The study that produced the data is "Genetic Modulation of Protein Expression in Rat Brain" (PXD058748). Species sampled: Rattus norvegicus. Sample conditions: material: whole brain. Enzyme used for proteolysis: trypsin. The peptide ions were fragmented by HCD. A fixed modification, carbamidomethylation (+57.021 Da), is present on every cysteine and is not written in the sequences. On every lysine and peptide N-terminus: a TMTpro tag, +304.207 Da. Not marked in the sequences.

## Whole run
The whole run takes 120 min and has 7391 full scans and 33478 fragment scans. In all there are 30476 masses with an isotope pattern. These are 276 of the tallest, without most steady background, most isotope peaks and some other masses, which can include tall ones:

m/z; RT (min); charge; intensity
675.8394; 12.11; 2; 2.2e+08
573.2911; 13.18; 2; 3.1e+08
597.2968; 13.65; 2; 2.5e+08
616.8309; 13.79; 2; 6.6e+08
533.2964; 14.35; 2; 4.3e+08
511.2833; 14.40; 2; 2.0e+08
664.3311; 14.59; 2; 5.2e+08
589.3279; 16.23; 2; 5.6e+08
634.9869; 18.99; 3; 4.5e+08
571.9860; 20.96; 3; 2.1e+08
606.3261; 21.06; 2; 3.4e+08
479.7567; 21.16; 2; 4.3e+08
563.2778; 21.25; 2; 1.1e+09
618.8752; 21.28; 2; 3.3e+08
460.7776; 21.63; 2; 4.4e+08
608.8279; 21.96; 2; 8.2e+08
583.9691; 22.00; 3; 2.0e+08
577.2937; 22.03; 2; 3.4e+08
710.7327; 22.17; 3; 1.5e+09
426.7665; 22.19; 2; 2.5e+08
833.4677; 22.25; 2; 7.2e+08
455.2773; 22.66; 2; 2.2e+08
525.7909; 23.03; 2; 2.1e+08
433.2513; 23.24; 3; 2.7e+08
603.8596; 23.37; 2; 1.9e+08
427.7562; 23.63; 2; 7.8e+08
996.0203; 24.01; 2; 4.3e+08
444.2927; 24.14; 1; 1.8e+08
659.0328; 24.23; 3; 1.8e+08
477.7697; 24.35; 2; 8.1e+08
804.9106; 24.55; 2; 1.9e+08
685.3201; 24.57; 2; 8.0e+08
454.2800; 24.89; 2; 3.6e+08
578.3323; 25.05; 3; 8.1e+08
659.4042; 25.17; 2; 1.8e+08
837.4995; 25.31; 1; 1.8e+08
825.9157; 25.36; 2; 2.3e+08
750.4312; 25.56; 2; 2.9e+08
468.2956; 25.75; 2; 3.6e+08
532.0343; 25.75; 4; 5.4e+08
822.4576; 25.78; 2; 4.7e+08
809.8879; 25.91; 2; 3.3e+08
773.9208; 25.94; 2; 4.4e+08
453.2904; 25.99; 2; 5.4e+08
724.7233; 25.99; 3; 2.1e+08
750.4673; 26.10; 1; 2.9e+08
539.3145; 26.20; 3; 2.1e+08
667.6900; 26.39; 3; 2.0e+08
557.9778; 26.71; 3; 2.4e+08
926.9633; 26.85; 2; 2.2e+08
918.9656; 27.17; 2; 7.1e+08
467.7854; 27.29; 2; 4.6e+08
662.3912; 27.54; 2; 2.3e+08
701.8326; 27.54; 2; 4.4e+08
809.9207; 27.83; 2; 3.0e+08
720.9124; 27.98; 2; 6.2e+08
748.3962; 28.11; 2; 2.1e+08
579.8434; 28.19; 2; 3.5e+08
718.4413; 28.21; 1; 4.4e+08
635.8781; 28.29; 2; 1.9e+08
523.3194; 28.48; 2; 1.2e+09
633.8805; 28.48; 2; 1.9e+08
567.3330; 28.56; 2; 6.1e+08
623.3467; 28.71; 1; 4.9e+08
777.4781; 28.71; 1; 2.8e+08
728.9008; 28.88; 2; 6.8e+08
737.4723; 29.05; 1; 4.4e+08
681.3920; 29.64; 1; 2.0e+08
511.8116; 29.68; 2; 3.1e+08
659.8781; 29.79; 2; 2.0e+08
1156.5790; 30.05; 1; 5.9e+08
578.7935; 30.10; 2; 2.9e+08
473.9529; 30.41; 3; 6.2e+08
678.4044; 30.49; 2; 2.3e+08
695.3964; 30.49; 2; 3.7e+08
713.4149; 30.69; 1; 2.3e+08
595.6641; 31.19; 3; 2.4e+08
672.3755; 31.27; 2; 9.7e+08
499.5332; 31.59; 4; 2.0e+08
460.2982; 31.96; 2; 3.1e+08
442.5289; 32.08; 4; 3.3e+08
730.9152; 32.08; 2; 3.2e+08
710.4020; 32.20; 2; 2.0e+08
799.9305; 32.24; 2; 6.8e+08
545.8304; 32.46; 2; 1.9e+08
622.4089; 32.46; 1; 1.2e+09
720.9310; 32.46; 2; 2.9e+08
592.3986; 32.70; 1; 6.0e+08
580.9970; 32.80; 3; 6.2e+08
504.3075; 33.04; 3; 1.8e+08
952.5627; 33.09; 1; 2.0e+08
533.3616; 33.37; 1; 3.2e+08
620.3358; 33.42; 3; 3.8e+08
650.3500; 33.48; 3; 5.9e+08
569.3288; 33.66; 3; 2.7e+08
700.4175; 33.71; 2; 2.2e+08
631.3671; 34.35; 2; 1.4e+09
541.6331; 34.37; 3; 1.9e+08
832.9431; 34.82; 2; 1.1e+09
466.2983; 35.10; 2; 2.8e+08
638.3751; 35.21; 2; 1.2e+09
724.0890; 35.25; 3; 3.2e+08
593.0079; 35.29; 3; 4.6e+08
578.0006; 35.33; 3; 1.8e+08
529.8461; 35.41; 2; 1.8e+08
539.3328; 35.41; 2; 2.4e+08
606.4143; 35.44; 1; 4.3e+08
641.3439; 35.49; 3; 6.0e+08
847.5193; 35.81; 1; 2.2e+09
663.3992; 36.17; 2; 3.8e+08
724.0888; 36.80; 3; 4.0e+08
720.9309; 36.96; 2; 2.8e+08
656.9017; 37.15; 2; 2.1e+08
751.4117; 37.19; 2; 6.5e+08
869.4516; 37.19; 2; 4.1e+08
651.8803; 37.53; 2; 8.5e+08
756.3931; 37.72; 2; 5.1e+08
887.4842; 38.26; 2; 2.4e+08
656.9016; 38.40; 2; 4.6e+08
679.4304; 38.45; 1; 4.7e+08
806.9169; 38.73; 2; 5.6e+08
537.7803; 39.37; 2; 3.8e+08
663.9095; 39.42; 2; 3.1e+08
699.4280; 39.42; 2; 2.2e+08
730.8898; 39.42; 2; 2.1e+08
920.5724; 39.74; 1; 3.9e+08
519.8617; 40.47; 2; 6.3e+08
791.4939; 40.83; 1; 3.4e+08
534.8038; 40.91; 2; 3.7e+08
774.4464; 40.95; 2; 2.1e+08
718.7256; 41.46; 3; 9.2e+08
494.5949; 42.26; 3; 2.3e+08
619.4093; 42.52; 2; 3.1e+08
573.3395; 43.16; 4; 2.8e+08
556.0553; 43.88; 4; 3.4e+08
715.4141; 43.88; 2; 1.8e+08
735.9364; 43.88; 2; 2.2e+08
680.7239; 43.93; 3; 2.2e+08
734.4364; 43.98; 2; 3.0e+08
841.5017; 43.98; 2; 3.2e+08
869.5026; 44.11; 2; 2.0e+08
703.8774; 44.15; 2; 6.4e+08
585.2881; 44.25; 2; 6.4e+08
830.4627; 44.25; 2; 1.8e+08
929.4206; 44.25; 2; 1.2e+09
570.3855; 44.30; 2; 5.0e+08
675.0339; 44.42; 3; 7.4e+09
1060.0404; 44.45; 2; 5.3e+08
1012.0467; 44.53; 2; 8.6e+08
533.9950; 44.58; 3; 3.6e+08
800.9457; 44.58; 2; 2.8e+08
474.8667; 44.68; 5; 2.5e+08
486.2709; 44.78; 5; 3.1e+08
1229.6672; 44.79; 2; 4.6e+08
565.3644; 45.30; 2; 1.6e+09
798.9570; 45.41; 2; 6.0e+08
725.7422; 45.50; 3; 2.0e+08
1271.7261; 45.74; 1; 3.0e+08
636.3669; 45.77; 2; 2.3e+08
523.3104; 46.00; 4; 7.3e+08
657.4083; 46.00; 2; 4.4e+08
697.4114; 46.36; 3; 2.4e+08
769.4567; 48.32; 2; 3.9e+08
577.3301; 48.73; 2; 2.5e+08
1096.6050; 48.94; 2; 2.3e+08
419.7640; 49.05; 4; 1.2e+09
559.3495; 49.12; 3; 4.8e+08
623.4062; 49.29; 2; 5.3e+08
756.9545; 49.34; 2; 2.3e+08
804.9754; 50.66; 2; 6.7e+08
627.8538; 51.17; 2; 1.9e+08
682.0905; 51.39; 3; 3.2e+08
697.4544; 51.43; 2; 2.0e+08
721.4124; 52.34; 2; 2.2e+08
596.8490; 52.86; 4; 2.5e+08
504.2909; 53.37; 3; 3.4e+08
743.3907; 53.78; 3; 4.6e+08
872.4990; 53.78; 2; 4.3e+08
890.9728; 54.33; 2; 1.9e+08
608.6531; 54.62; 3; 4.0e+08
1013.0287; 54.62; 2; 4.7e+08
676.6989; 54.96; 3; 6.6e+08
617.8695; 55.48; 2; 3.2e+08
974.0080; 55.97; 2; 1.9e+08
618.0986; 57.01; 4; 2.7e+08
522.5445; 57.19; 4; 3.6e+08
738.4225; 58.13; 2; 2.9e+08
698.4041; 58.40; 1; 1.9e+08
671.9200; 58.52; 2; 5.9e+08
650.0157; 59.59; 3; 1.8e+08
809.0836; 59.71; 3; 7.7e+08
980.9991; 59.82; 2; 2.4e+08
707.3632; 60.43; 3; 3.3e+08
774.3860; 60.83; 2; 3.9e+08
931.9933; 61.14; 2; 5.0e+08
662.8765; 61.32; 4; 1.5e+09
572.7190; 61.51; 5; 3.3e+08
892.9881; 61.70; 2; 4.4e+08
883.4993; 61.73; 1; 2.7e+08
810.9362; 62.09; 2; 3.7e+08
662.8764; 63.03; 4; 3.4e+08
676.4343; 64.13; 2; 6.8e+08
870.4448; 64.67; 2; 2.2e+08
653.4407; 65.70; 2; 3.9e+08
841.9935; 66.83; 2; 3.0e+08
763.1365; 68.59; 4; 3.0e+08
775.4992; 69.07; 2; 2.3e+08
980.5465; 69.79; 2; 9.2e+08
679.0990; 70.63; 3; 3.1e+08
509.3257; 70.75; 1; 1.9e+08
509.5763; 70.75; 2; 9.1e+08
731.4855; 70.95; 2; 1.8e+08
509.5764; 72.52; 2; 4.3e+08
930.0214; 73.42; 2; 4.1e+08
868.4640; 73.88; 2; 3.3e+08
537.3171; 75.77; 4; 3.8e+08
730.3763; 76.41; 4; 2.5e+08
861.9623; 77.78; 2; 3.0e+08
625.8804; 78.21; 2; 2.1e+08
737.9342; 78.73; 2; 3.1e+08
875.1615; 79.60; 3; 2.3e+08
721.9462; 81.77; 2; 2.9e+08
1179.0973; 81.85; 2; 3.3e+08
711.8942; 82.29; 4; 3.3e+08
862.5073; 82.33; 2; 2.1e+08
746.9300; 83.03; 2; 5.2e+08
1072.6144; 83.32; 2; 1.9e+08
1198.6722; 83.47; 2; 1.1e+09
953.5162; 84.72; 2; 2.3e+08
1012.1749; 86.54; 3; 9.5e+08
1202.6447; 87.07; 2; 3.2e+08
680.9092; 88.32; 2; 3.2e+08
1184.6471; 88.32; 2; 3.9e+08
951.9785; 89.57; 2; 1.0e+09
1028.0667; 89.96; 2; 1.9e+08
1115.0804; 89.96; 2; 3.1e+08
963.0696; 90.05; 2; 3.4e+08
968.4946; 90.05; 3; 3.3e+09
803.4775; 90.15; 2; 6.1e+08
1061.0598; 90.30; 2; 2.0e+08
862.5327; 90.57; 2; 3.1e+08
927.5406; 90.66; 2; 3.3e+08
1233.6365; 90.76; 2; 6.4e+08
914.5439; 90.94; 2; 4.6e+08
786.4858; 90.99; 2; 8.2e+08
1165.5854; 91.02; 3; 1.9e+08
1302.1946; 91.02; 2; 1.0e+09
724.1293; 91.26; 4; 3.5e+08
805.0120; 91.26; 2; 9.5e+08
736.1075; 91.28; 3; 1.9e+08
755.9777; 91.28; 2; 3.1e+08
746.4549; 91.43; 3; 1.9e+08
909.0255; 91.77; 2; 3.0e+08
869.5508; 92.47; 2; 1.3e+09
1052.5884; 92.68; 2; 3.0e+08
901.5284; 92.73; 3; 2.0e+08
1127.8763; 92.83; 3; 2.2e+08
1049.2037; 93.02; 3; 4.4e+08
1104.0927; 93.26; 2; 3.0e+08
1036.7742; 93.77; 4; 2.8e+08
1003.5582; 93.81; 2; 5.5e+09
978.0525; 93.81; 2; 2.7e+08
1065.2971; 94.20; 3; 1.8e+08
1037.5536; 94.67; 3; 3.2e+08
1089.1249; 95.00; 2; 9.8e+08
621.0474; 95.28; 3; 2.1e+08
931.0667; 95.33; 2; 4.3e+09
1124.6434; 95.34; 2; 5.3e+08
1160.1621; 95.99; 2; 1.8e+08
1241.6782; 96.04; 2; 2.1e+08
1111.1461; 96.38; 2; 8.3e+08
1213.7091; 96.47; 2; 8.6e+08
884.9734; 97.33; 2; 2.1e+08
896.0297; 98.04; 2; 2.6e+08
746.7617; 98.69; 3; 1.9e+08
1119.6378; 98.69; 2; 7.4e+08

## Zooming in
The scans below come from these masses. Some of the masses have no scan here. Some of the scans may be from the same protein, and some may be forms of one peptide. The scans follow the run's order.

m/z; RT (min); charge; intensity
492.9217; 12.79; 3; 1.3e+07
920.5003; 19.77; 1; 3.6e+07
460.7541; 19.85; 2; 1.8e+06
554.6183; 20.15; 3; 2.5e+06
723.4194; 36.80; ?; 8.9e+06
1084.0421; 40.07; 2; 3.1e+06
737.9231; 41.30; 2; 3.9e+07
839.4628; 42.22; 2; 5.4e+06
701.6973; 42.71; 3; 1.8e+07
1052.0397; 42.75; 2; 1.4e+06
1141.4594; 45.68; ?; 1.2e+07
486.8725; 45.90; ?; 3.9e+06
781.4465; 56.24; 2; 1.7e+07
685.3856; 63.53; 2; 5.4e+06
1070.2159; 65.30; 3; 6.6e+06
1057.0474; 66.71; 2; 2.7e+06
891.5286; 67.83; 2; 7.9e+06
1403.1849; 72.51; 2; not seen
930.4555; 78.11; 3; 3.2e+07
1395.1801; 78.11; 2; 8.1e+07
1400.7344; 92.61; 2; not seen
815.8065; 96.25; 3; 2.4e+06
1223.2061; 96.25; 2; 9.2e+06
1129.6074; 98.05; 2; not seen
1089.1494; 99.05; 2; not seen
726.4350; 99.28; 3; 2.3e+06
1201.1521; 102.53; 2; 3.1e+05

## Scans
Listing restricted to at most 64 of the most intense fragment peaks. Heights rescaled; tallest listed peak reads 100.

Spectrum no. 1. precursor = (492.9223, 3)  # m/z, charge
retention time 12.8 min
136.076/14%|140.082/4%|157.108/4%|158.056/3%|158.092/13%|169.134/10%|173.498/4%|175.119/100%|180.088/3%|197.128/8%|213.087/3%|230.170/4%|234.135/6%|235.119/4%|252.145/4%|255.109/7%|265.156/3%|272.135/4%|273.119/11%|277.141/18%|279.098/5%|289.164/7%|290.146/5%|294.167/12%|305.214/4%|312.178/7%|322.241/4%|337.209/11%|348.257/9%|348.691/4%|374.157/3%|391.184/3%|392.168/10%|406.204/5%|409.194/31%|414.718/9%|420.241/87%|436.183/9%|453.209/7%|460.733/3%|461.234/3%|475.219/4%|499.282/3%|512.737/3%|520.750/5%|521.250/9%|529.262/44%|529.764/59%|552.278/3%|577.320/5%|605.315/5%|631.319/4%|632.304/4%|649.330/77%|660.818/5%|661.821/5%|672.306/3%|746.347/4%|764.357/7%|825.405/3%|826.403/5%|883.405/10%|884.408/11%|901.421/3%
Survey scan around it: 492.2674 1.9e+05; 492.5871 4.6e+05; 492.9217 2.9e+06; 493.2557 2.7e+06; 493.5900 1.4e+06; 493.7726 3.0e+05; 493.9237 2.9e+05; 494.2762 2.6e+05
Plausible peptides:
1) DHRDPVYDR - 0.99
Protein: Nuclear receptor coactivator 5 (Ncoa5, A0A8I6AHM9)
Fragment assignments: imm. Y 136.08, y(1)-H2O 157.11, y(1)-NH3 158.09, internal PV-CO 169.13, y(1) 175.12, internal PV 197.13, internal DP 213.09, y(2)-H2O 272.14, y(2)-NH3 273.12, internal YD 279.10, y(2) 290.15, internal HR 294.17, whole tag 305.21, b(3)-NH3²⁺ 348.69, b(4)-NH3²⁺ 406.20, internal HRD 409.19, b(4)²⁺ 414.72, b(1) 420.24, y(3)-NH3 436.18, y(3) 453.21, y(7)²⁺ 460.73, internal DPVY 475.22, y(8)-NH3²⁺ 520.75, y(8)²⁺ 529.26, y(4) 552.28, y(5)-H2O 631.32, y(5)-NH3 632.30, y(5) 649.33, y(6)-H2O 746.35, y(6) 764.36

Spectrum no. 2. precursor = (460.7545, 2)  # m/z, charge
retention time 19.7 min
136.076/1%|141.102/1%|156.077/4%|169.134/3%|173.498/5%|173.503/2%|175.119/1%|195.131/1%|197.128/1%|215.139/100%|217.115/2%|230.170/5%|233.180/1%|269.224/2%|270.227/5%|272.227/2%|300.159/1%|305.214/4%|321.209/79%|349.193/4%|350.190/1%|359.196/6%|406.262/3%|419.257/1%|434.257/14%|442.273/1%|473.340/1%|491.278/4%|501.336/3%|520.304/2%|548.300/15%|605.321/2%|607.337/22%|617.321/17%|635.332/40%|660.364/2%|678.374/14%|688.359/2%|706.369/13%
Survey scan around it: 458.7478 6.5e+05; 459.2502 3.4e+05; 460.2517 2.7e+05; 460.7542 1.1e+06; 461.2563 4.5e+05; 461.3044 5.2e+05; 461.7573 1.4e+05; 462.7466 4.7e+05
Plausible peptides:
1) EGGSAPV - 0.98
Protein: Cd99 protein (Cd99, B4F7A5)
Fragment assignments: y(2)-H2O 197.13, y(2) 215.14, whole tag 305.21, a(1) 406.26, b(1) 434.26, b(2) 491.28, a(3) 520.30, b(3) 548.30, a(4) 607.34, b(4)-H2O 617.32, b(4) 635.33, a(5) 678.37, b(5)-H2O 688.36, b(5) 706.37

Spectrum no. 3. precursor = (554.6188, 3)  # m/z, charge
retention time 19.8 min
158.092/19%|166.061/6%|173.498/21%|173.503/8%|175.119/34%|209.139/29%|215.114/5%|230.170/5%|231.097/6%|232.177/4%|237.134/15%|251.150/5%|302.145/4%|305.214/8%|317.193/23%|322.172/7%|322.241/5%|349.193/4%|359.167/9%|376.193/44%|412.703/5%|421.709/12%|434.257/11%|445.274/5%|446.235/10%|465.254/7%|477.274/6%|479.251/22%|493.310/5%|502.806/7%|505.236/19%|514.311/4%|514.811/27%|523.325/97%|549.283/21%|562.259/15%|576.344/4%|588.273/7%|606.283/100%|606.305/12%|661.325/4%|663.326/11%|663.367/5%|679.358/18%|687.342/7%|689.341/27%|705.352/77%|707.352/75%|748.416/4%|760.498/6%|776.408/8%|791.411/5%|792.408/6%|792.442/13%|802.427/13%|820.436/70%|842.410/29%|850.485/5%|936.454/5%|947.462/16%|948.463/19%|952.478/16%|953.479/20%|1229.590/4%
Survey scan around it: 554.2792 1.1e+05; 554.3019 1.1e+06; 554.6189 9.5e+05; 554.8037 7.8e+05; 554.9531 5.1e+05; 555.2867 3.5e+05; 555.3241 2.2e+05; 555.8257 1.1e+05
Plausible peptides:
1) EDGGLDGAGTPRGR - 0.90
Protein: USH1 protein network component sans (Ush1g, D3ZTY5)
Fragment assignments: y(1)-NH3 158.09, y(1) 175.12, y(2)-NH3 215.11, whole tag 305.21, y(7)-NH3²⁺ 349.19, b(1) 434.26, b(2) 549.28, b(3) 606.31, b(4) 663.33, b(12)-NH3²⁺ 707.35, a(5) 748.42, b(5) 776.41, b(7) 948.46

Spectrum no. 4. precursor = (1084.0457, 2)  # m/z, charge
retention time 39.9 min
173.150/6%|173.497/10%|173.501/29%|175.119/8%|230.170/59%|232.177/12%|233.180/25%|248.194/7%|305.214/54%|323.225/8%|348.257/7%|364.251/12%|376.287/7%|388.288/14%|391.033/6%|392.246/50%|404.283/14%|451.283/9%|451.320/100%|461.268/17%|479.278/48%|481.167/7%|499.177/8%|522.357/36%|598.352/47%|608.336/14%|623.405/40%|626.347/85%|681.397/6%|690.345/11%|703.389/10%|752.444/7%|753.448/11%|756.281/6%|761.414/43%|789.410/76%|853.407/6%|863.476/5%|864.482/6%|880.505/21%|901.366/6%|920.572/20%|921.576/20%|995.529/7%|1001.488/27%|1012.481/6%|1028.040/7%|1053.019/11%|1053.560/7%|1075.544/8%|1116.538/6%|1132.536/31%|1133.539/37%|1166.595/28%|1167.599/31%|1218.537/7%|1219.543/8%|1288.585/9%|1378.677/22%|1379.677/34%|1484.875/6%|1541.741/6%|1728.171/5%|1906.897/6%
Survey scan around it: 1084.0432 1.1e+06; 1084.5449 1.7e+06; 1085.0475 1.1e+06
Plausible peptides:
1) SSFYPDGGGDQETAK - 0.99
Protein: Mitochondrial fission regulator (Q7TP73)
Fragment assignments: whole tag 305.21, a(1) 364.25, b(1) 392.25, a(2) 451.28, y(1) 451.32, b(2)-H2O 461.27, b(2) 479.28, internal PDGGGD 499.18, y(2) 522.36, a(3) 598.35, b(3)-H2O 608.34, y(3) 623.41, b(3) 626.35, y(4) 752.44, a(4) 761.41, b(4) 789.41, y(5)-NH3 863.48, y(5)-NH3+i 864.48, y(5) 880.51, y(6) 995.53, b(6) 1001.49, y(9) 1166.60, y(9)+i 1167.60, y(11) 1378.68, y(11)+i 1379.68, y(12) 1541.74

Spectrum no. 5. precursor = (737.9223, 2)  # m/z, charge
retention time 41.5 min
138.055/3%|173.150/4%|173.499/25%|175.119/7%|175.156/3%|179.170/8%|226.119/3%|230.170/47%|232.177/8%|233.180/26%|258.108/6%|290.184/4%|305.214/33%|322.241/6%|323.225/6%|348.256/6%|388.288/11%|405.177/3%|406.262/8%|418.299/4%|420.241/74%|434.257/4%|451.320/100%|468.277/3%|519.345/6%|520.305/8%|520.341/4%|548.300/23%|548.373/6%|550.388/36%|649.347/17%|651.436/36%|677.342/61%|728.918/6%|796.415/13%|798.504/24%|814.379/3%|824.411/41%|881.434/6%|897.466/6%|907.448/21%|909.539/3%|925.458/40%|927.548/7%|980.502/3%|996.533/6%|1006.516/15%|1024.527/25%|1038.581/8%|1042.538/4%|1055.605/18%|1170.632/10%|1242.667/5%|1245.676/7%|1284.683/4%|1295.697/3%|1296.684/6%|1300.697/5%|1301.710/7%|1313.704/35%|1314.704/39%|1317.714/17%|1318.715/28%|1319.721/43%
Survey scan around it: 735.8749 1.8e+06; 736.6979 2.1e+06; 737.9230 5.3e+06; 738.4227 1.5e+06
Plausible peptides:
1) DQEFTVK - 0.99
Protein: Filamin A (Flna, A0A8I5ZV49)
Fragment assignments: internal QE 258.11, whole tag 305.21, internal QEF 405.18, b(1) 420.24, y(1) 451.32, a(2) 520.31, b(2) 548.30, y(2) 550.39, a(3) 649.35, y(3) 651.44, b(3) 677.34, p-H2O²⁺ 728.92, a(4) 796.42, y(4) 798.50, b(4) 824.41, a(5) 897.47, b(5)-H2O 907.45, y(5)-H2O 909.54, b(5) 925.46, y(5) 927.55, a(6) 996.53, b(6)-H2O 1006.52, b(6) 1024.53, y(6)-NH3 1038.58, y(6) 1055.61

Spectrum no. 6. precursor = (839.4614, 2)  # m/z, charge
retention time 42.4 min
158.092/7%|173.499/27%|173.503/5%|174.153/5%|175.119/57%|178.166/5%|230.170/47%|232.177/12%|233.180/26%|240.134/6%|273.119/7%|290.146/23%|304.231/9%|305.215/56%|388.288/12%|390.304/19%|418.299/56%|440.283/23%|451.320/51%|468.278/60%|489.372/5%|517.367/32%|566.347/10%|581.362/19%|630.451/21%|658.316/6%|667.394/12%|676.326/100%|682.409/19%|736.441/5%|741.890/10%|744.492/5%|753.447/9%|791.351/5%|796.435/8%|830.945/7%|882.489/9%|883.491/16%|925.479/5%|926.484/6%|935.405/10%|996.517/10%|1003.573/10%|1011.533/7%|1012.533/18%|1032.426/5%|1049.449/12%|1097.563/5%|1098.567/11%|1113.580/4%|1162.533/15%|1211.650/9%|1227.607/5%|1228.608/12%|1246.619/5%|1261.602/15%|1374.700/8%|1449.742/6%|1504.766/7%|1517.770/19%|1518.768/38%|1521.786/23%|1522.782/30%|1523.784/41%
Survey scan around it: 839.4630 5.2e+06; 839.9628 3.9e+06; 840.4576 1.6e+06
Plausible peptides:
1) YLTAEETDK - 0.99
Protein: Nuclear receptor coactivator 5 (Ncoa5, A0A8I6AHM9)
Fragment assignments: whole tag 305.22, a(1) 440.28, y(1) 451.32, b(1) 468.28, y(2) 566.35, b(2) 581.36, y(3) 667.39, b(3) 682.41, b(4) 753.45, y(4) 796.44, p-NH3²⁺ 830.95, b(5) 882.49, y(5) 925.48, y(6) 996.52, b(6) 1011.53, y(7) 1097.56, b(8) 1227.61

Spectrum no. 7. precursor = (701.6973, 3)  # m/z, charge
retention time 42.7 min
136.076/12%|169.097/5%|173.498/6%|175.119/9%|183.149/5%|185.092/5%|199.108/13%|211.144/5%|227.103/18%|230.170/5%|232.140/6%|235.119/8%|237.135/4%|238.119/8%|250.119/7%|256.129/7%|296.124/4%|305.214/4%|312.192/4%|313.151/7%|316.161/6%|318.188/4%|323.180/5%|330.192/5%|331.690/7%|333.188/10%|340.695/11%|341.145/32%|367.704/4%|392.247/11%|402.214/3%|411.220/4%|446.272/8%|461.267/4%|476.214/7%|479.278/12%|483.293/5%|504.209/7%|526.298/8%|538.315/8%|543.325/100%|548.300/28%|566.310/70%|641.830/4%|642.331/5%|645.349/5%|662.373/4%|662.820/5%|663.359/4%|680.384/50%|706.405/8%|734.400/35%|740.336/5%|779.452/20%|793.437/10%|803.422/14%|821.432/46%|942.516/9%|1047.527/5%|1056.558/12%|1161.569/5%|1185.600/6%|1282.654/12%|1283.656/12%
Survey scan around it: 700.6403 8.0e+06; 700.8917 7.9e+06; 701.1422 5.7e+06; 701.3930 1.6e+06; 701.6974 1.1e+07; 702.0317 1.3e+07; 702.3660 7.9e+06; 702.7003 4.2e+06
Plausible peptides:
1) SSSPASPENYVHPLTGR - 0.99
Protein: SH3 and multiple ankyrin repeat domains protein 2 (Shank2, Q9QX74)
Fragment assignments: imm. Y 136.08, internal PA 169.10, y(1) 175.12, internal PL-CO 183.15, internal SP 185.09, internal PE-CO 199.11, internal PL 211.14, internal PE 227.10, y(2) 232.14, internal HP 235.12, internal VH 237.14, internal SPA-H2O 238.12, internal SPA 256.13, whole tag 305.21, internal PLT 312.19, y(3)-NH3 316.16, y(6)-H2O²⁺ 331.69, y(3) 333.19, y(6)²⁺ 340.70, internal PEN 341.15, b(1) 392.25, y(4) 446.27, b(2)-H2O 461.27, b(2) 479.28, internal PENY 504.21, y(5)-NH3 526.30, a(3) 538.32, y(5) 543.33, b(3)-H2O 548.30, b(3) 566.31, y(11)²⁺ 641.83, y(11)²⁺+i 642.33, b(4)-H2O 645.35, y(6)-H2O 662.37, b(4) 663.36, y(6) 680.38, a(5) 706.41, b(5) 734.40, internal PENYVH 740.34, y(7) 779.45, a(6) 793.44, b(6)-H2O 803.42, b(6) 821.43, y(8) 942.52, b(8) 1047.53, y(9) 1056.56, b(9) 1161.57, y(10) 1185.60, y(11) 1282.65, y(11)+i 1283.66

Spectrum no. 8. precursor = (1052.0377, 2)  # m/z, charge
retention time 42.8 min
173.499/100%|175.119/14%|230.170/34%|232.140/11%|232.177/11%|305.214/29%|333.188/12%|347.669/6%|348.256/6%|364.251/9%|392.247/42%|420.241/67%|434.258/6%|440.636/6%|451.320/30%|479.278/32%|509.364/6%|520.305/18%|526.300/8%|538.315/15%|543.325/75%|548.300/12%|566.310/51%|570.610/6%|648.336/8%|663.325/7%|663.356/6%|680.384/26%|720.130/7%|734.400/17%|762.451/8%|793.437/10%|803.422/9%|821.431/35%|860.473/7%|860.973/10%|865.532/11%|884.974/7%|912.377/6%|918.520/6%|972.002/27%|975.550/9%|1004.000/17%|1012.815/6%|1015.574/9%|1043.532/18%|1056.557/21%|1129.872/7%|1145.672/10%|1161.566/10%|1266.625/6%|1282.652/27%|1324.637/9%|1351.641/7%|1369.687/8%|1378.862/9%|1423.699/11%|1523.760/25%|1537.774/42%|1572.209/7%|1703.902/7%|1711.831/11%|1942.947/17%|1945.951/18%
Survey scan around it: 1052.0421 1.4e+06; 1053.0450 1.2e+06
Same neutral mass as scan 7, at another charge and at about the same time. Shared peaks include that scan's b(9), y(1), y(2), y(3), y(5), y(6), y(9) and y(11).
Plausible peptides:
1) SSSPASPENYVHPLTGR - 0.99
Protein: SH3 and multiple ankyrin repeat domains protein 2 (Shank2, Q9QX74)
Fragment assignments: y(1) 175.12, y(2) 232.14, whole tag 305.21, y(3) 333.19, a(1) 364.25, b(1) 392.25, b(2) 479.28, y(5)-NH3 526.30, a(3) 538.32, y(5) 543.33, b(3)-H2O 548.30, b(3) 566.31, b(4) 663.36, y(6) 680.38, b(5) 734.40, a(6) 793.44, b(6)-H2O 803.42, b(6) 821.43, p-NH3²⁺ 1043.53, y(9) 1056.56, b(9) 1161.57, y(11) 1282.65, b(10) 1324.64, y(12) 1369.69, b(11) 1423.70, y(14) 1537.77, y(16) 1711.83

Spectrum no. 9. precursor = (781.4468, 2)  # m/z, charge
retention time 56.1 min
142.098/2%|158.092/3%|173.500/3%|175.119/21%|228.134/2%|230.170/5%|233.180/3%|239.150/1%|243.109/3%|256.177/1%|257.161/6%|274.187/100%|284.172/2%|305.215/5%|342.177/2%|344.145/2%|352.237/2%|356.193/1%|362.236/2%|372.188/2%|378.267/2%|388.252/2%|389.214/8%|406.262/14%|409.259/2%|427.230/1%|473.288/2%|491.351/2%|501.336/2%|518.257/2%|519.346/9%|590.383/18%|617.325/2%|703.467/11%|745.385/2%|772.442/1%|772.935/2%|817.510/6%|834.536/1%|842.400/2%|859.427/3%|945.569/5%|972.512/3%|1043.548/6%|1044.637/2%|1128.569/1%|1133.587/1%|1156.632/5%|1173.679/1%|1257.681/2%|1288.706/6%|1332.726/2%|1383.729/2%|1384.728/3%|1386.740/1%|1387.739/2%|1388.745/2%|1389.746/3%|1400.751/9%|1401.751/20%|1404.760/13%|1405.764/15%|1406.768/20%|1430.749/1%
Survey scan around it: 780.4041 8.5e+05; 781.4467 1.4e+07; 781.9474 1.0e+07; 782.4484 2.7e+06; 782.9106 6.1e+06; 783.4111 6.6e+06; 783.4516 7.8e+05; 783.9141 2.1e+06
Plausible peptides:
1) TIALNQVEDVR - 0.99
Protein: Mitochondrial import inner membrane translocase subunit TIM50 (Timm50, A6J9H7)
Fragment assignments: y(1)-NH3 158.09, y(1) 175.12, internal LN 228.13, internal NQ 243.11, y(2)-H2O 256.18, y(2)-NH3 257.16, y(2) 274.19, whole tag 305.22, internal NQV 342.18, internal VED 344.15, internal LNQ 356.19, y(3)-NH3 372.19, a(1) 378.27, y(3) 389.21, b(1) 406.26, internal ALNQ 427.23, a(2) 491.35, b(2)-H2O 501.34, y(4) 518.26, b(2) 519.35, b(3) 590.38, y(5) 617.33, b(4) 703.47, y(6) 745.39, p-H2O²⁺ 772.44, p-NH3²⁺ 772.94, b(5) 817.51, y(7)-NH3 842.40, y(7) 859.43, b(6) 945.57, y(8) 972.51, y(9) 1043.55, b(7) 1044.64, y(10) 1156.63, b(8) 1173.68, b(9) 1288.71

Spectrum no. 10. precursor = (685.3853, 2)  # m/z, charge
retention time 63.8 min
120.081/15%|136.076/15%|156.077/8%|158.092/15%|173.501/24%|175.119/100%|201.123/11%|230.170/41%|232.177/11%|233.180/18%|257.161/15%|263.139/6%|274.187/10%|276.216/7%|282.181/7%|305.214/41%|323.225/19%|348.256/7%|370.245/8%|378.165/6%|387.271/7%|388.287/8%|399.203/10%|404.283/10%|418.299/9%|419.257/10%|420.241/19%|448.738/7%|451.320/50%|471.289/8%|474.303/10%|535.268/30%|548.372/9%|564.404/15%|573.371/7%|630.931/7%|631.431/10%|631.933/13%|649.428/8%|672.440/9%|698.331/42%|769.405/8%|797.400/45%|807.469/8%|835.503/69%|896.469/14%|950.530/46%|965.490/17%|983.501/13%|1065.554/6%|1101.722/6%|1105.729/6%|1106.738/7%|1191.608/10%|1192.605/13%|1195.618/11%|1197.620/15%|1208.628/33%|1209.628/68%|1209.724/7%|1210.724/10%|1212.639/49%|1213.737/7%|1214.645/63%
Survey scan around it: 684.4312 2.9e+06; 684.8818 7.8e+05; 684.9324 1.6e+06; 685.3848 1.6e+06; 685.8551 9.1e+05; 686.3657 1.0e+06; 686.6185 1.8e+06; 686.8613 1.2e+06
Plausible peptides:
1) DDYVVSLVR - 0.99
Protein: Mitochondrial ribosomal protein L39 (Mrpl39, A0A8I6A9P7)
Fragment assignments: imm. Y 136.08, y(1)-NH3 158.09, y(1) 175.12, internal SL 201.12, y(2)-NH3 257.16, internal YV 263.14, y(2) 274.19, whole tag 305.21, y(3)-NH3 370.25, internal DYV 378.17, y(3) 387.27, b(1) 420.24, y(4) 474.30, b(2) 535.27, y(5) 573.37, y(6) 672.44, b(3) 698.33, a(4) 769.41, b(4) 797.40, y(7) 835.50, b(5) 896.47, y(8) 950.53, b(6)-H2O 965.49, b(6) 983.50

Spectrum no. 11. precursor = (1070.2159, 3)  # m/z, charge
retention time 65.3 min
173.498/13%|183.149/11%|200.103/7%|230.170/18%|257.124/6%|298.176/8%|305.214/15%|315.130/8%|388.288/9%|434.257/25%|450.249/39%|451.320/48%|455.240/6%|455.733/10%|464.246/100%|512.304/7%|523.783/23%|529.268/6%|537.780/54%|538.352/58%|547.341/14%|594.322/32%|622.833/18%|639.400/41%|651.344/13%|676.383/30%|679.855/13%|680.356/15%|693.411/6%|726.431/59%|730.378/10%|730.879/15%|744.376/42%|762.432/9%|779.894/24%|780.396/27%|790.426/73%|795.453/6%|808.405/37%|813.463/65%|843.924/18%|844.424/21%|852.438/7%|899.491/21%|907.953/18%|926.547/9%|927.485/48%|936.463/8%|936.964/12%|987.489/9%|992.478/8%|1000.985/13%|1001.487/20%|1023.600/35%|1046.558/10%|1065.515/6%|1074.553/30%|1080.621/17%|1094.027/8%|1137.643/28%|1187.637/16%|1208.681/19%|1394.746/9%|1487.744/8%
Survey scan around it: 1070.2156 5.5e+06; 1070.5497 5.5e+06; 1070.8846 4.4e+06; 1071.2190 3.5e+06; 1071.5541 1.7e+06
Plausible peptides:
1) ELENHFLGGGEAGAQGEAGGPLSSTSK - 0.99
Protein: SH3 and multiple ankyrin repeat domains protein 2 (Shank2, Q9QX74)
Fragment assignments: internal AQ 200.10, internal GAQ 257.12, internal PLS 298.18, whole tag 305.21, internal QGE 315.13, b(1) 434.26, y(1) 451.32, b(5)-H2O²⁺ 455.24, b(5)-NH3²⁺ 455.73, b(5)²⁺ 464.25, y(7)²⁺ 512.30, b(6)-NH3²⁺ 529.27, b(6)²⁺ 537.78, y(2) 538.35, b(2) 547.34, b(7)²⁺ 594.32, b(8)²⁺ 622.83, y(3) 639.40, b(9)²⁺ 651.34, b(3) 676.38, b(10)²⁺ 679.86, b(10)²⁺+i 680.36, y(4) 726.43, b(11)²⁺ 744.38, a(4) 762.43, b(12)²⁺ 779.89, b(12)²⁺+i 780.40, b(4) 790.43, y(5)-H2O 795.45, b(13)²⁺ 808.41, y(5) 813.46, b(14)²⁺ 843.92, b(14)²⁺+i 844.42, a(5) 899.49, b(15)²⁺ 907.95, y(6) 926.55, b(5) 927.49, b(16)²⁺ 936.46, b(16)²⁺+i 936.96, b(17)-NH3²⁺ 992.48, b(17)²⁺ 1000.99, b(17)²⁺+i 1001.49, y(7) 1023.60, a(6) 1046.56, b(6) 1074.55, y(8) 1080.62, y(9) 1137.64, b(7) 1187.64, y(10) 1208.68, y(12) 1394.75, b(11) 1487.74

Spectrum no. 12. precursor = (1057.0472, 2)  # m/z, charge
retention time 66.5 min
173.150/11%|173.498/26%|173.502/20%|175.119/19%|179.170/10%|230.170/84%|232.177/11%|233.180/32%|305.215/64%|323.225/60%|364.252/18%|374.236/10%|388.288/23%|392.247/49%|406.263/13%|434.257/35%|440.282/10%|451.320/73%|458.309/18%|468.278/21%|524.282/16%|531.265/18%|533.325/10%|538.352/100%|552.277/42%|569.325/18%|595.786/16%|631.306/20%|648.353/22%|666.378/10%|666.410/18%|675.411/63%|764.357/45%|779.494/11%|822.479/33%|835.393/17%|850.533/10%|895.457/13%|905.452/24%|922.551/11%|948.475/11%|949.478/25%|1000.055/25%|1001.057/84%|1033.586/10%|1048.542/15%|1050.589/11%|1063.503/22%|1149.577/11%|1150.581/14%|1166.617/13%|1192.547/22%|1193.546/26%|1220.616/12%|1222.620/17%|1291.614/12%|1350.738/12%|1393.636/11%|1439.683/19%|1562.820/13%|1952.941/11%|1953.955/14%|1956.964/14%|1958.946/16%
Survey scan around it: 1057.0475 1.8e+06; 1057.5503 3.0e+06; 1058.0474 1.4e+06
Plausible peptides:
1) SCPDAIDEVFHSK - 0.99
Protein: CD9 antigen (Cd9, P40241)
Fragment assignments: whole tag 305.22, a(1) 364.25, b(1) 392.25, y(1) 451.32, a(2) 524.28, y(2) 538.35, b(2) 552.28, y(3) 675.41, b(4) 764.36, y(4) 822.48, b(5) 835.39, b(6) 948.48, p-NH3²⁺ 1048.54, y(6) 1050.59, b(7) 1063.50, b(8) 1192.55, b(8)+i 1193.55, b(9) 1291.61

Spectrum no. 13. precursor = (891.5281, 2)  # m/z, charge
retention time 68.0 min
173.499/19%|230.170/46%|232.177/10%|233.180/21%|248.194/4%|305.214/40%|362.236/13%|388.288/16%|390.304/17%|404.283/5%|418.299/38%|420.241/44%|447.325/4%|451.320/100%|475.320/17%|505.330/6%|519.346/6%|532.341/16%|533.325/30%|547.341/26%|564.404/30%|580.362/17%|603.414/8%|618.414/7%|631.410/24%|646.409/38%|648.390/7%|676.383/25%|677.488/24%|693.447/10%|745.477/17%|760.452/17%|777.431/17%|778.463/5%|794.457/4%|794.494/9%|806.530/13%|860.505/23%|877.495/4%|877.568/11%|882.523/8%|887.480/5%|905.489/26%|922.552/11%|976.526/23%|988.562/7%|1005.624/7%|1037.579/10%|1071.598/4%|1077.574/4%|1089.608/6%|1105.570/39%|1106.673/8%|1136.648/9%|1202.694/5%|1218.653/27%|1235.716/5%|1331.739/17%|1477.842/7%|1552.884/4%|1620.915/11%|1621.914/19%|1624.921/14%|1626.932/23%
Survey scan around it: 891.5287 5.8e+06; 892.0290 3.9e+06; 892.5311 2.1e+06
Plausible peptides:
1) DLIVDQTIEK - 0.50
2) DLLVDQTIEK - 0.50
I/L variants: identical fragment masses.
Protein: Protein numb homolog (Numb, Q2LC84) (or a close relative)
Fragment assignments (first sequence): whole tag 305.21, b(1) 420.24, y(1) 451.32, a(2) 505.33, b(2) 533.33, y(2) 580.36, a(3) 618.41, b(3) 646.41, y(3) 693.45, b(4) 745.48, y(4) 794.49, b(5) 860.51, p-H2O²⁺ 882.52, y(5) 922.55, b(6) 988.56, y(6) 1037.58, b(7)-H2O 1071.60, b(7) 1089.61, y(7) 1136.65, b(8) 1202.69, b(9) 1331.74

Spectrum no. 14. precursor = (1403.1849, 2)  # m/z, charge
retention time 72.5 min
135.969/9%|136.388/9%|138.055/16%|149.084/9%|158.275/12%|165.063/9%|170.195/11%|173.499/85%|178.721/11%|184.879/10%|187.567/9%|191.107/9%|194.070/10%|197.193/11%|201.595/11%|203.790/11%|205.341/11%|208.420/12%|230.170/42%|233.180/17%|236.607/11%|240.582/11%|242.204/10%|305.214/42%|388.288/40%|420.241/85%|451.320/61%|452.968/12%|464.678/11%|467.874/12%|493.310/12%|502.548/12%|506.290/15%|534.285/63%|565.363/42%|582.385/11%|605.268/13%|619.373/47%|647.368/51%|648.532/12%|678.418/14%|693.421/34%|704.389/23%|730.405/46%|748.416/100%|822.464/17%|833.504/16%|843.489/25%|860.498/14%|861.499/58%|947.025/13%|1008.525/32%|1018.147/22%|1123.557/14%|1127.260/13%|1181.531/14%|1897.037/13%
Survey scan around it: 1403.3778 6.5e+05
Plausible peptides:
1) DNLTLWTSDM[+15.9949]QGDGEEQNK - 0.90
Protein: 14-3-3 protein epsilon (Ywhae, P62260)
Fragment assignments: whole tag 305.21, b(1) 420.24, y(1) 451.32, a(2) 506.29, b(2) 534.29, y(2) 565.36, a(3) 619.37, b(3) 647.37, y(3) 693.42, b(4)-H2O 730.41, b(4) 748.42, y(4) 822.46, a(5) 833.50, b(5)-H2O 843.49, b(5) 861.50, y(6) 1008.53, y(7) 1123.56

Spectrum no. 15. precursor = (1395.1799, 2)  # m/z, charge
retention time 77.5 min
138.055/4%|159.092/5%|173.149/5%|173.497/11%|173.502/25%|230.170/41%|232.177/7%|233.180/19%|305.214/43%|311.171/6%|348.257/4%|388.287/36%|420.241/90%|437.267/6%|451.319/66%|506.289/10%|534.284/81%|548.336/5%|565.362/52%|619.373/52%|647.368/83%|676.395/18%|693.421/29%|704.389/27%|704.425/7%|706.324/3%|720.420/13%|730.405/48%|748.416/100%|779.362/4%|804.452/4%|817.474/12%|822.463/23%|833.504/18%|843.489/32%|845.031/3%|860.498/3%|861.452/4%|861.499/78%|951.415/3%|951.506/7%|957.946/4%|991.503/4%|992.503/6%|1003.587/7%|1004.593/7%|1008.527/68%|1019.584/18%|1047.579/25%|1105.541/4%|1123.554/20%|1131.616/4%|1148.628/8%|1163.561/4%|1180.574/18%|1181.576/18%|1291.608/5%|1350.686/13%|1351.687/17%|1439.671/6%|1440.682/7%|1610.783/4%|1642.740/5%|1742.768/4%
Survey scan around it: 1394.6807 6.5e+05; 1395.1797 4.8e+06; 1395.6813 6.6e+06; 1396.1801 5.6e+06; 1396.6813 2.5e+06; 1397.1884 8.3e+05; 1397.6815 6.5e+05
Relative to scan 14, the neutral mass is about 16.01 Da lighter. Shared peaks include that scan's b(4), b(5), y(1), y(2), y(3), y(4), y(6) and y(7).
Plausible peptides:
1) DNLTLWTSDMQGDGEEQNK - 0.99
Protein: 14-3-3 protein epsilon (Ywhae, P62260)
Fragment assignments: imm. W 159.09, whole tag 305.21, b(1) 420.24, y(1) 451.32, a(2) 506.29, b(2) 534.28, y(2)-NH3 548.34, y(2) 565.36, a(3) 619.37, b(3) 647.37, y(3)-NH3 676.40, y(3) 693.42, a(4) 720.42, b(4)-H2O 730.41, b(4) 748.42, y(4)-H2O 804.45, y(4) 822.46, a(5) 833.50, b(5)-H2O 843.49, b(5) 861.50, y(5) 951.51, y(6)-NH3 991.50, y(6) 1008.53, a(6) 1019.58, b(6) 1047.58, y(7)-H2O 1105.54, y(7) 1123.55, b(7) 1148.63, y(8) 1180.57, y(8)+i 1181.58, y(9)-NH3 1291.61, b(9) 1350.69, b(9)+i 1351.69, y(10) 1439.67, y(10)+i 1440.68, y(13) 1742.77

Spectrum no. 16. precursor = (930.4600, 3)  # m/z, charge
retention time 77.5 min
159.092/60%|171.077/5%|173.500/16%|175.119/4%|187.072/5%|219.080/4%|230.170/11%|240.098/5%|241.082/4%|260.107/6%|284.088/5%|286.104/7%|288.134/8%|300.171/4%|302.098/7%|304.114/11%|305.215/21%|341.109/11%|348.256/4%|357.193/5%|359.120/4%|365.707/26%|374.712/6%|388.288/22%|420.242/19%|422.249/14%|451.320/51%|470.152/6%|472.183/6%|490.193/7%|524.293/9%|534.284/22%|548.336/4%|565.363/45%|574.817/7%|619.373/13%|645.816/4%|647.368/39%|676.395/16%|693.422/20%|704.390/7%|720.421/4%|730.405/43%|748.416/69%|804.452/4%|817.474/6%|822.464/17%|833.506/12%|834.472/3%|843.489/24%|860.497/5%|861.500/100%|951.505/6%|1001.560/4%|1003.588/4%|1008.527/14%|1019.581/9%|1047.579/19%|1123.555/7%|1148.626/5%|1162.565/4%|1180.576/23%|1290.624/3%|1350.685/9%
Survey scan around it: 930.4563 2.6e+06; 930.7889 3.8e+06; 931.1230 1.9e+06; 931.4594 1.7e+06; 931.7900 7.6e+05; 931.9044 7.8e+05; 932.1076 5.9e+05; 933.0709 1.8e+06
Same neutral mass as scan 15, in a different charge state and at about the same time. Recurring here: scan 15's y(1), y(2), y(3), y(4), y(5), y(6), y(7) and y(8).
Plausible peptides:
1) DNLTLWTSDMQGDGEEQNK - 0.99
Protein: 14-3-3 protein epsilon (Ywhae, P62260)
Fragment assignments: imm. W 159.09, internal GE 187.07, internal MQ 260.11, internal DGE-H2O 284.09, internal TSD-H2O 286.10, internal WT 288.13, internal LW 300.17, internal DGE 302.10, internal TSD 304.11, whole tag 305.22, internal GDGE 359.12, b(1) 420.24, y(1) 451.32, internal WTSD 490.19, b(2) 534.28, y(2)-NH3 548.34, y(2) 565.36, a(3) 619.37, y(9)-H2O²⁺ 645.82, b(3) 647.37, y(3)-NH3 676.40, y(3) 693.42, a(4) 720.42, b(4)-H2O 730.41, b(4) 748.42, y(4)-H2O 804.45, y(4) 822.46, a(5) 833.51, b(5)-H2O 843.49, b(5) 861.50, y(5) 951.51, y(6) 1008.53, a(6) 1019.58, b(6) 1047.58, y(7) 1123.56, b(7) 1148.63, y(8)-H2O 1162.57, y(8) 1180.58, y(9)-H2O 1290.62, b(9) 1350.69

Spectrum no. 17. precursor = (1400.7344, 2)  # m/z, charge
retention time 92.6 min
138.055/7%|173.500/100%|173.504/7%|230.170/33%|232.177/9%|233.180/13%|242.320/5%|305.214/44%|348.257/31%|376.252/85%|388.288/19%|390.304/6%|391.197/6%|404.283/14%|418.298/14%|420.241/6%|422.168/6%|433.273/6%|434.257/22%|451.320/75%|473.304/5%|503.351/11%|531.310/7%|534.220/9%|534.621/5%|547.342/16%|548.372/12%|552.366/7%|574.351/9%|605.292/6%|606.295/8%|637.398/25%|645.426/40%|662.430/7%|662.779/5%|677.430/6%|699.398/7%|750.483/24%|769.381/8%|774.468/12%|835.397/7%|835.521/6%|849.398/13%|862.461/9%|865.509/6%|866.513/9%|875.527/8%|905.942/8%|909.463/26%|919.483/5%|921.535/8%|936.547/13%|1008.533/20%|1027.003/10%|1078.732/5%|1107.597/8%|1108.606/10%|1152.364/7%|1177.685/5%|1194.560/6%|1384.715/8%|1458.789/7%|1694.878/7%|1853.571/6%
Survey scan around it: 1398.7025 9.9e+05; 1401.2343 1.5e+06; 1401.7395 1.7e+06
Plausible peptides:
1) APTGYDVVAQTADGVDADLWK - 0.99
Protein: Multivesicular body subunit 12B (Mvb12b, A0ABK0L6V2)
Fragment assignments: whole tag 305.21, a(1) 348.26, b(1) 376.25, y(1) 451.32, b(2) 473.30, internal PTGYD 534.22, b(3) 574.35, y(2) 637.40, y(3) 750.48, y(4) 865.51, b(6) 909.46, y(5) 936.55, b(7) 1008.53, b(8) 1107.60, b(8)+i 1108.61

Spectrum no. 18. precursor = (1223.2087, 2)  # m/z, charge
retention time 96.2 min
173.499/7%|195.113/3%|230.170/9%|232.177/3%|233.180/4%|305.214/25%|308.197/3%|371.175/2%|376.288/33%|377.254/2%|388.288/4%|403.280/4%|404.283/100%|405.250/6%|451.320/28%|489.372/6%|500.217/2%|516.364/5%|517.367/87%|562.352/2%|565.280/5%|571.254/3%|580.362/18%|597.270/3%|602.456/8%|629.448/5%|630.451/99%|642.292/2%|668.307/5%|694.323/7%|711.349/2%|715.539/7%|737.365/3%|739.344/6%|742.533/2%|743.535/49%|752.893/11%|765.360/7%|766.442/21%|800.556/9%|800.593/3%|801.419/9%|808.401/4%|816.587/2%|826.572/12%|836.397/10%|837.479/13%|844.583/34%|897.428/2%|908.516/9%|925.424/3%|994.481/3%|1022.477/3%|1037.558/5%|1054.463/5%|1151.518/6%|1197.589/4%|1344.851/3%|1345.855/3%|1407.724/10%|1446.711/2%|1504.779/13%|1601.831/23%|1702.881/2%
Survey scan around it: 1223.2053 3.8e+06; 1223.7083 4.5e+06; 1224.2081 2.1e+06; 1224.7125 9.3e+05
Plausible peptides:
1) VILITPPPLCEAAWEK - 0.99
Protein: Isoamyl acetate-hydrolyzing esterase 1 homolog (Iah1, Q711G3)
Fragment assignments: internal PP 195.11, whole tag 305.21, internal PPL 308.20, internal PLC 371.18, a(1) 376.29, b(1) 404.28, internal PPPL 405.25, y(1) 451.32, a(2) 489.37, internal PLCE 500.22, b(2) 517.37, y(2)-H2O 562.35, internal PPPLC 565.28, internal PLCEA 571.25, y(2) 580.36, internal PPLCE 597.27, a(3) 602.46, b(3) 630.45, internal PLCEAA 642.29, internal PPLCEA 668.31, internal PPPLCE 694.32, a(4) 715.54, b(4) 743.54, y(10)²⁺ 752.89, y(3) 766.44, y(11)²⁺ 801.42, a(5) 816.59, b(5)-H2O 826.57, y(4) 837.48, b(5) 844.58, y(5) 908.52, y(6) 1037.56, y(7) 1197.59, y(9) 1407.72, y(10) 1504.78, y(11) 1601.83, y(12) 1702.88

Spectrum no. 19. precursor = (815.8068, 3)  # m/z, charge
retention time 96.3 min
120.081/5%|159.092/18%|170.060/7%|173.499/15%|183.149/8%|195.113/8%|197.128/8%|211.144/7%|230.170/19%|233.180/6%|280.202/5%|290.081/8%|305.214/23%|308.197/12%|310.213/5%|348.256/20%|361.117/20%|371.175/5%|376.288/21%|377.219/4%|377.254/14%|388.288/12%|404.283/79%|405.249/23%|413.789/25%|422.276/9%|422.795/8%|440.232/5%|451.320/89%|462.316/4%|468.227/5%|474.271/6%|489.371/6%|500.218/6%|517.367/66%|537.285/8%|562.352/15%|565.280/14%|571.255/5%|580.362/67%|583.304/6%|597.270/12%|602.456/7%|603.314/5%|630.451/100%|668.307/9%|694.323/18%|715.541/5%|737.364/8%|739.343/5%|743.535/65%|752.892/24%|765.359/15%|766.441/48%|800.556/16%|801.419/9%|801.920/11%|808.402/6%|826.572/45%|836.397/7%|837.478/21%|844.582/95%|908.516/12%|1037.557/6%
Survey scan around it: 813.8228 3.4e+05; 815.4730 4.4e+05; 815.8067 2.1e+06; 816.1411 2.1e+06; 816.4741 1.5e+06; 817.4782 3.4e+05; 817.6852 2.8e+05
Same neutral mass as scan 18, in a different charge state and at about the same time. Recurring here: that scan's y(1), y(2), y(3), y(4), y(5), y(6), y(10)²⁺ and y(11)²⁺.
Plausible peptides:
1) VILITPPPLCEAAWEK - 0.99
Protein: Isoamyl acetate-hydrolyzing esterase 1 homolog (Iah1, Q711G3)
Fragment assignments: imm. W 159.09, internal PL-CO 183.15, internal PP 195.11, internal PL 211.14, internal CE 290.08, whole tag 305.21, internal PPL 308.20, internal CEA 361.12, internal PLC 371.18, a(1) 376.29, b(1) 404.28, internal PPPL 405.25, y(1) 451.32, internal PPLC 468.23, a(2) 489.37, internal PLCE 500.22, b(2) 517.37, y(2)-H2O 562.35, internal PPPLC 565.28, internal PLCEA 571.26, y(2) 580.36, internal PPLCE 597.27, a(3) 602.46, b(3) 630.45, internal PPLCEA 668.31, internal PPPLCE 694.32, a(4) 715.54, b(4) 743.54, y(10)²⁺ 752.89, y(3) 766.44, y(11)²⁺ 801.42, y(11)²⁺+i 801.92, b(5)-H2O 826.57, y(4) 837.48, b(5) 844.58, y(5) 908.52, y(6) 1037.56

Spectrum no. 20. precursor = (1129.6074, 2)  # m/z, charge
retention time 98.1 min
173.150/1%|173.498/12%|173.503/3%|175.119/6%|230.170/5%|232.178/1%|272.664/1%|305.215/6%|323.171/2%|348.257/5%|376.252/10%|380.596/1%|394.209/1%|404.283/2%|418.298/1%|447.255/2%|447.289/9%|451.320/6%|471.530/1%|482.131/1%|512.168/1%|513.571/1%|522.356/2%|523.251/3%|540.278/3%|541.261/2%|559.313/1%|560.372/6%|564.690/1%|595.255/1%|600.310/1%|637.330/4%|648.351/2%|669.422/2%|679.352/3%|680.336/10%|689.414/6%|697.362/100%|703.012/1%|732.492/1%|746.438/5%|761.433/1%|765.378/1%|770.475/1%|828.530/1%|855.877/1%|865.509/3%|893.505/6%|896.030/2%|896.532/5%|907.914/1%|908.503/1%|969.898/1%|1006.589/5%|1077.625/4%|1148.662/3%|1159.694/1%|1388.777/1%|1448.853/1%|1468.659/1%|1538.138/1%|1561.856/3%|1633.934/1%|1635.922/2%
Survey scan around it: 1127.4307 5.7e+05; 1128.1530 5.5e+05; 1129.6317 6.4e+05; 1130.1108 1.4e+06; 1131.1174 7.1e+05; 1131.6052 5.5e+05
Plausible peptides:
1) AALEGFLAALQGDPPQAER - 0.99
Protein: Amyloid beta precursor like protein 1 (Aplp1, A6J9X4)
Fragment assignments: y(1) 175.12, whole tag 305.22, internal PPQ 323.17, a(1) 348.26, b(1) 376.25, internal PPQA 394.21, b(2) 447.29, internal PPQAE 523.25, b(3) 560.37, y(5) 600.31, y(6)-H2O 679.35, y(6)-NH3 680.34, b(4) 689.41, y(6) 697.36, b(5) 746.44, a(6) 865.51, b(6) 893.51, b(7) 1006.59, b(8) 1077.63, b(9) 1148.66, b(13) 1561.86

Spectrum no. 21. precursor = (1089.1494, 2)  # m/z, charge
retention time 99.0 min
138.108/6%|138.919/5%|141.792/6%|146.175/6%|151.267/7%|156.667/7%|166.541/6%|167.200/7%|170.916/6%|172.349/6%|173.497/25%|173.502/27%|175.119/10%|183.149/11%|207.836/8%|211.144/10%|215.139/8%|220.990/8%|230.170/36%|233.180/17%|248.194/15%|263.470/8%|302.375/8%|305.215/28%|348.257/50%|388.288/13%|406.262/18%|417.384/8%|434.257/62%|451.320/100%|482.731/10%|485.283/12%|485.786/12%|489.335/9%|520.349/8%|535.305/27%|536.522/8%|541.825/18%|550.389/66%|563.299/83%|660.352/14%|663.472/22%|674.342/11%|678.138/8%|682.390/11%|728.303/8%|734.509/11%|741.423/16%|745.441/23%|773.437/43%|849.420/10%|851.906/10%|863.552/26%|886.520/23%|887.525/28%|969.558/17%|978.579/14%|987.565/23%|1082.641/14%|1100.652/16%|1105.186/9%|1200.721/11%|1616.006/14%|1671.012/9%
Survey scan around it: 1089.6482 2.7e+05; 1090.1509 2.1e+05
Plausible peptides:
1) EEPILTLVDEAIVK - 0.99
Protein: Protein kinase C epsilon type (Prkce, P09216)
Fragment assignments: internal PI-CO 183.15, internal PI 211.14, internal LT 215.14, whole tag 305.22, a(1) 406.26, b(1) 434.26, y(1) 451.32, a(2) 535.31, y(2) 550.39, b(2) 563.30, b(3) 660.35, y(3) 663.47, y(4) 734.51, a(4) 745.44, b(4) 773.44, y(5) 863.55, b(5) 886.52, b(6)-H2O 969.56, y(6) 978.58, b(6) 987.57, b(7)-H2O 1082.64, b(7) 1100.65

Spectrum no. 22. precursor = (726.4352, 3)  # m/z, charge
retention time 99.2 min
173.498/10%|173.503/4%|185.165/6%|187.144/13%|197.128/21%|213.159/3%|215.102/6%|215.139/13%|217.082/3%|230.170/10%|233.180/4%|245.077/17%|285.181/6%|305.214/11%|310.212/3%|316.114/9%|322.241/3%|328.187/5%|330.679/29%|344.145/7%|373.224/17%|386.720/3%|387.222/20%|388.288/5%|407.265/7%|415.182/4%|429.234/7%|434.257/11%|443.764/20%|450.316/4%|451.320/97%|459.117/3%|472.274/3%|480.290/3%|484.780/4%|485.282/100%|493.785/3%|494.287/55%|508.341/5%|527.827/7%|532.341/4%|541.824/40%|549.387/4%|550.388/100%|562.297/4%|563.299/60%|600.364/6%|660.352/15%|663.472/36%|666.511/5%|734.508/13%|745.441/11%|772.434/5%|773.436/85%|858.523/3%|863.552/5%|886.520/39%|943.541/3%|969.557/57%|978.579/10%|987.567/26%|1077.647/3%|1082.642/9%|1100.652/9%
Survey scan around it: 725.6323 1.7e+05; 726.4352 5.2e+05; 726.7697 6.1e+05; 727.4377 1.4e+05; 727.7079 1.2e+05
The same neutral mass as scan 21, at another charge and at about the same time. The peaks in common include that scan's b(6), b(7), y(1), y(2), y(3), y(4), y(5) and y(6).
Plausible peptides:
1) EEPILTLVDEAIVK - 0.99
Protein: Protein kinase C epsilon type (Prkce, P09216)
Fragment assignments: internal LV-CO 185.17, internal LT-CO 187.14, internal LT-H2O 197.13, internal LV 213.16, internal VD 215.10, internal LT 215.14, internal DE-CO 217.08, internal DE 245.08, whole tag 305.21, internal DEA 316.11, internal LVD 328.19, internal VDE 344.15, internal VDEA 415.18, internal TLVD 429.23, b(1) 434.26, y(1) 451.32, y(2) 550.39, b(2) 563.30, b(3) 660.35, y(3) 663.47, y(4) 734.51, a(4) 745.44, b(4) 773.44, a(5) 858.52, y(5) 863.55, b(5) 886.52, b(6)-H2O 969.56, y(6) 978.58, b(6) 987.57, y(7) 1077.65, b(7)-H2O 1082.64, b(7) 1100.65

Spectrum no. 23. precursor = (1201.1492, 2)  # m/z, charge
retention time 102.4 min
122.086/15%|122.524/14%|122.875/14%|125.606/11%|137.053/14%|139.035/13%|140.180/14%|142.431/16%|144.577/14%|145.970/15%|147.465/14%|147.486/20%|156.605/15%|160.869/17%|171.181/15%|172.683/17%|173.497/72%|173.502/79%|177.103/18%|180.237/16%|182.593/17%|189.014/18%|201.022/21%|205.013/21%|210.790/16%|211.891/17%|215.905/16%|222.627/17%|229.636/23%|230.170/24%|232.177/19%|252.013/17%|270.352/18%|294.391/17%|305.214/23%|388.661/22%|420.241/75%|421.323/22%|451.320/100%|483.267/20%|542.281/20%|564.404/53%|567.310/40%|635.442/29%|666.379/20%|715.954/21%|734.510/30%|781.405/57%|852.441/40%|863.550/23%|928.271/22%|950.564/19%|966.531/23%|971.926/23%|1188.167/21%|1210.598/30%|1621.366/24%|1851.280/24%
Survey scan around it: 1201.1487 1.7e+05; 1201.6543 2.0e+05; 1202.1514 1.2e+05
Plausible peptides:
1) DFVDALEDSLEEVALK - 0.99
Protein: Pre-B-cell leukemia transcription factor-interacting protein 1 (Pbxip1, A2VD12)
Fragment assignments: whole tag 305.21, b(1) 420.24, y(1) 451.32, y(2) 564.40, b(2) 567.31, y(3) 635.44, b(3) 666.38, y(4) 734.51, b(4) 781.41, b(5) 852.44, y(5) 863.55

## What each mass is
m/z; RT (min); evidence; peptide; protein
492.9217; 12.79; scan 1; DHRDPVYDR; Ncoa5
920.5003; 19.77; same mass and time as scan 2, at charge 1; EGGSAPV; Cd99
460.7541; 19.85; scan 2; EGGSAPV; Cd99
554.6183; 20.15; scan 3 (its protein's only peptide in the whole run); EDGGLDGAGTPRGR; Ush1g (rests on one peptide)
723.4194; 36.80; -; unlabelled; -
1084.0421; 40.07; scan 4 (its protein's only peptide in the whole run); SSFYPDGGGDQETAK; Mitochondrial fission regulator (Q7TP73) (rests on one peptide)
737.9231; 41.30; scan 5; DQEFTVK; Flna
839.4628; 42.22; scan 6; YLTAEETDK; Ncoa5
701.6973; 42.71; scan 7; SSSPASPENYVHPLTGR; Shank2
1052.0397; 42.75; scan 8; SSSPASPENYVHPLTGR; Shank2
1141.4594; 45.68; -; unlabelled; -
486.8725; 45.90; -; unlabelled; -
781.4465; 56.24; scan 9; TIALNQVEDVR; Timm50
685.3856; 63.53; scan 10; DDYVVSLVR; Mrpl39
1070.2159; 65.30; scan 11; ELENHFLGGGEAGAQGEAGGPLSSTSK; Shank2
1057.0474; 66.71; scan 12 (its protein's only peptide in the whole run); SCPDAIDEVFHSK; Cd9 (rests on one peptide)
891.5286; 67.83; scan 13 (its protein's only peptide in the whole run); DLIVDQTIEK (I or L uncertain); Numb (or a close relative) (rests on one peptide)
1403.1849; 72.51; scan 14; DNLTLWTSDM[+15.9949]QGDGEEQNK; Ywhae
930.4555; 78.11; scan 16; DNLTLWTSDMQGDGEEQNK; Ywhae
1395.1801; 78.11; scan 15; DNLTLWTSDMQGDGEEQNK; Ywhae
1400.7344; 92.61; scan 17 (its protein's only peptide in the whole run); APTGYDVVAQTADGVDADLWK; Mvb12b (rests on one peptide)
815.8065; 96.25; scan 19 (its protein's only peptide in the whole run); VILITPPPLCEAAWEK; Iah1 (rests on one peptide)
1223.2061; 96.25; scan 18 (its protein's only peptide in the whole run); VILITPPPLCEAAWEK; Iah1 (rests on one peptide)
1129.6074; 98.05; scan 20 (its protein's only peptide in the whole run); AALEGFLAALQGDPPQAER; Aplp1 (rests on one peptide)
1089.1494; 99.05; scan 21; EEPILTLVDEAIVK; Prkce
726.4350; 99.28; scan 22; EEPILTLVDEAIVK; Prkce
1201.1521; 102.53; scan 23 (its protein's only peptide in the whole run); DFVDALEDSLEEVALK; Pbxip1 (rests on one peptide)

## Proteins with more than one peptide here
- Scans 1 and 6: 2 peptides of Nuclear receptor coactivator 5 (Ncoa5, A0A8I6AHM9). These scans cover residues 108-116 and 361-369 of its 586 residues.
- Scans 7, 8 and 11: 2 peptides of SH3 and multiple ankyrin repeat domains protein 2 (Shank2, Q9QX74). These scans cover residues 777-803 and 817-833 of its 1474 residues.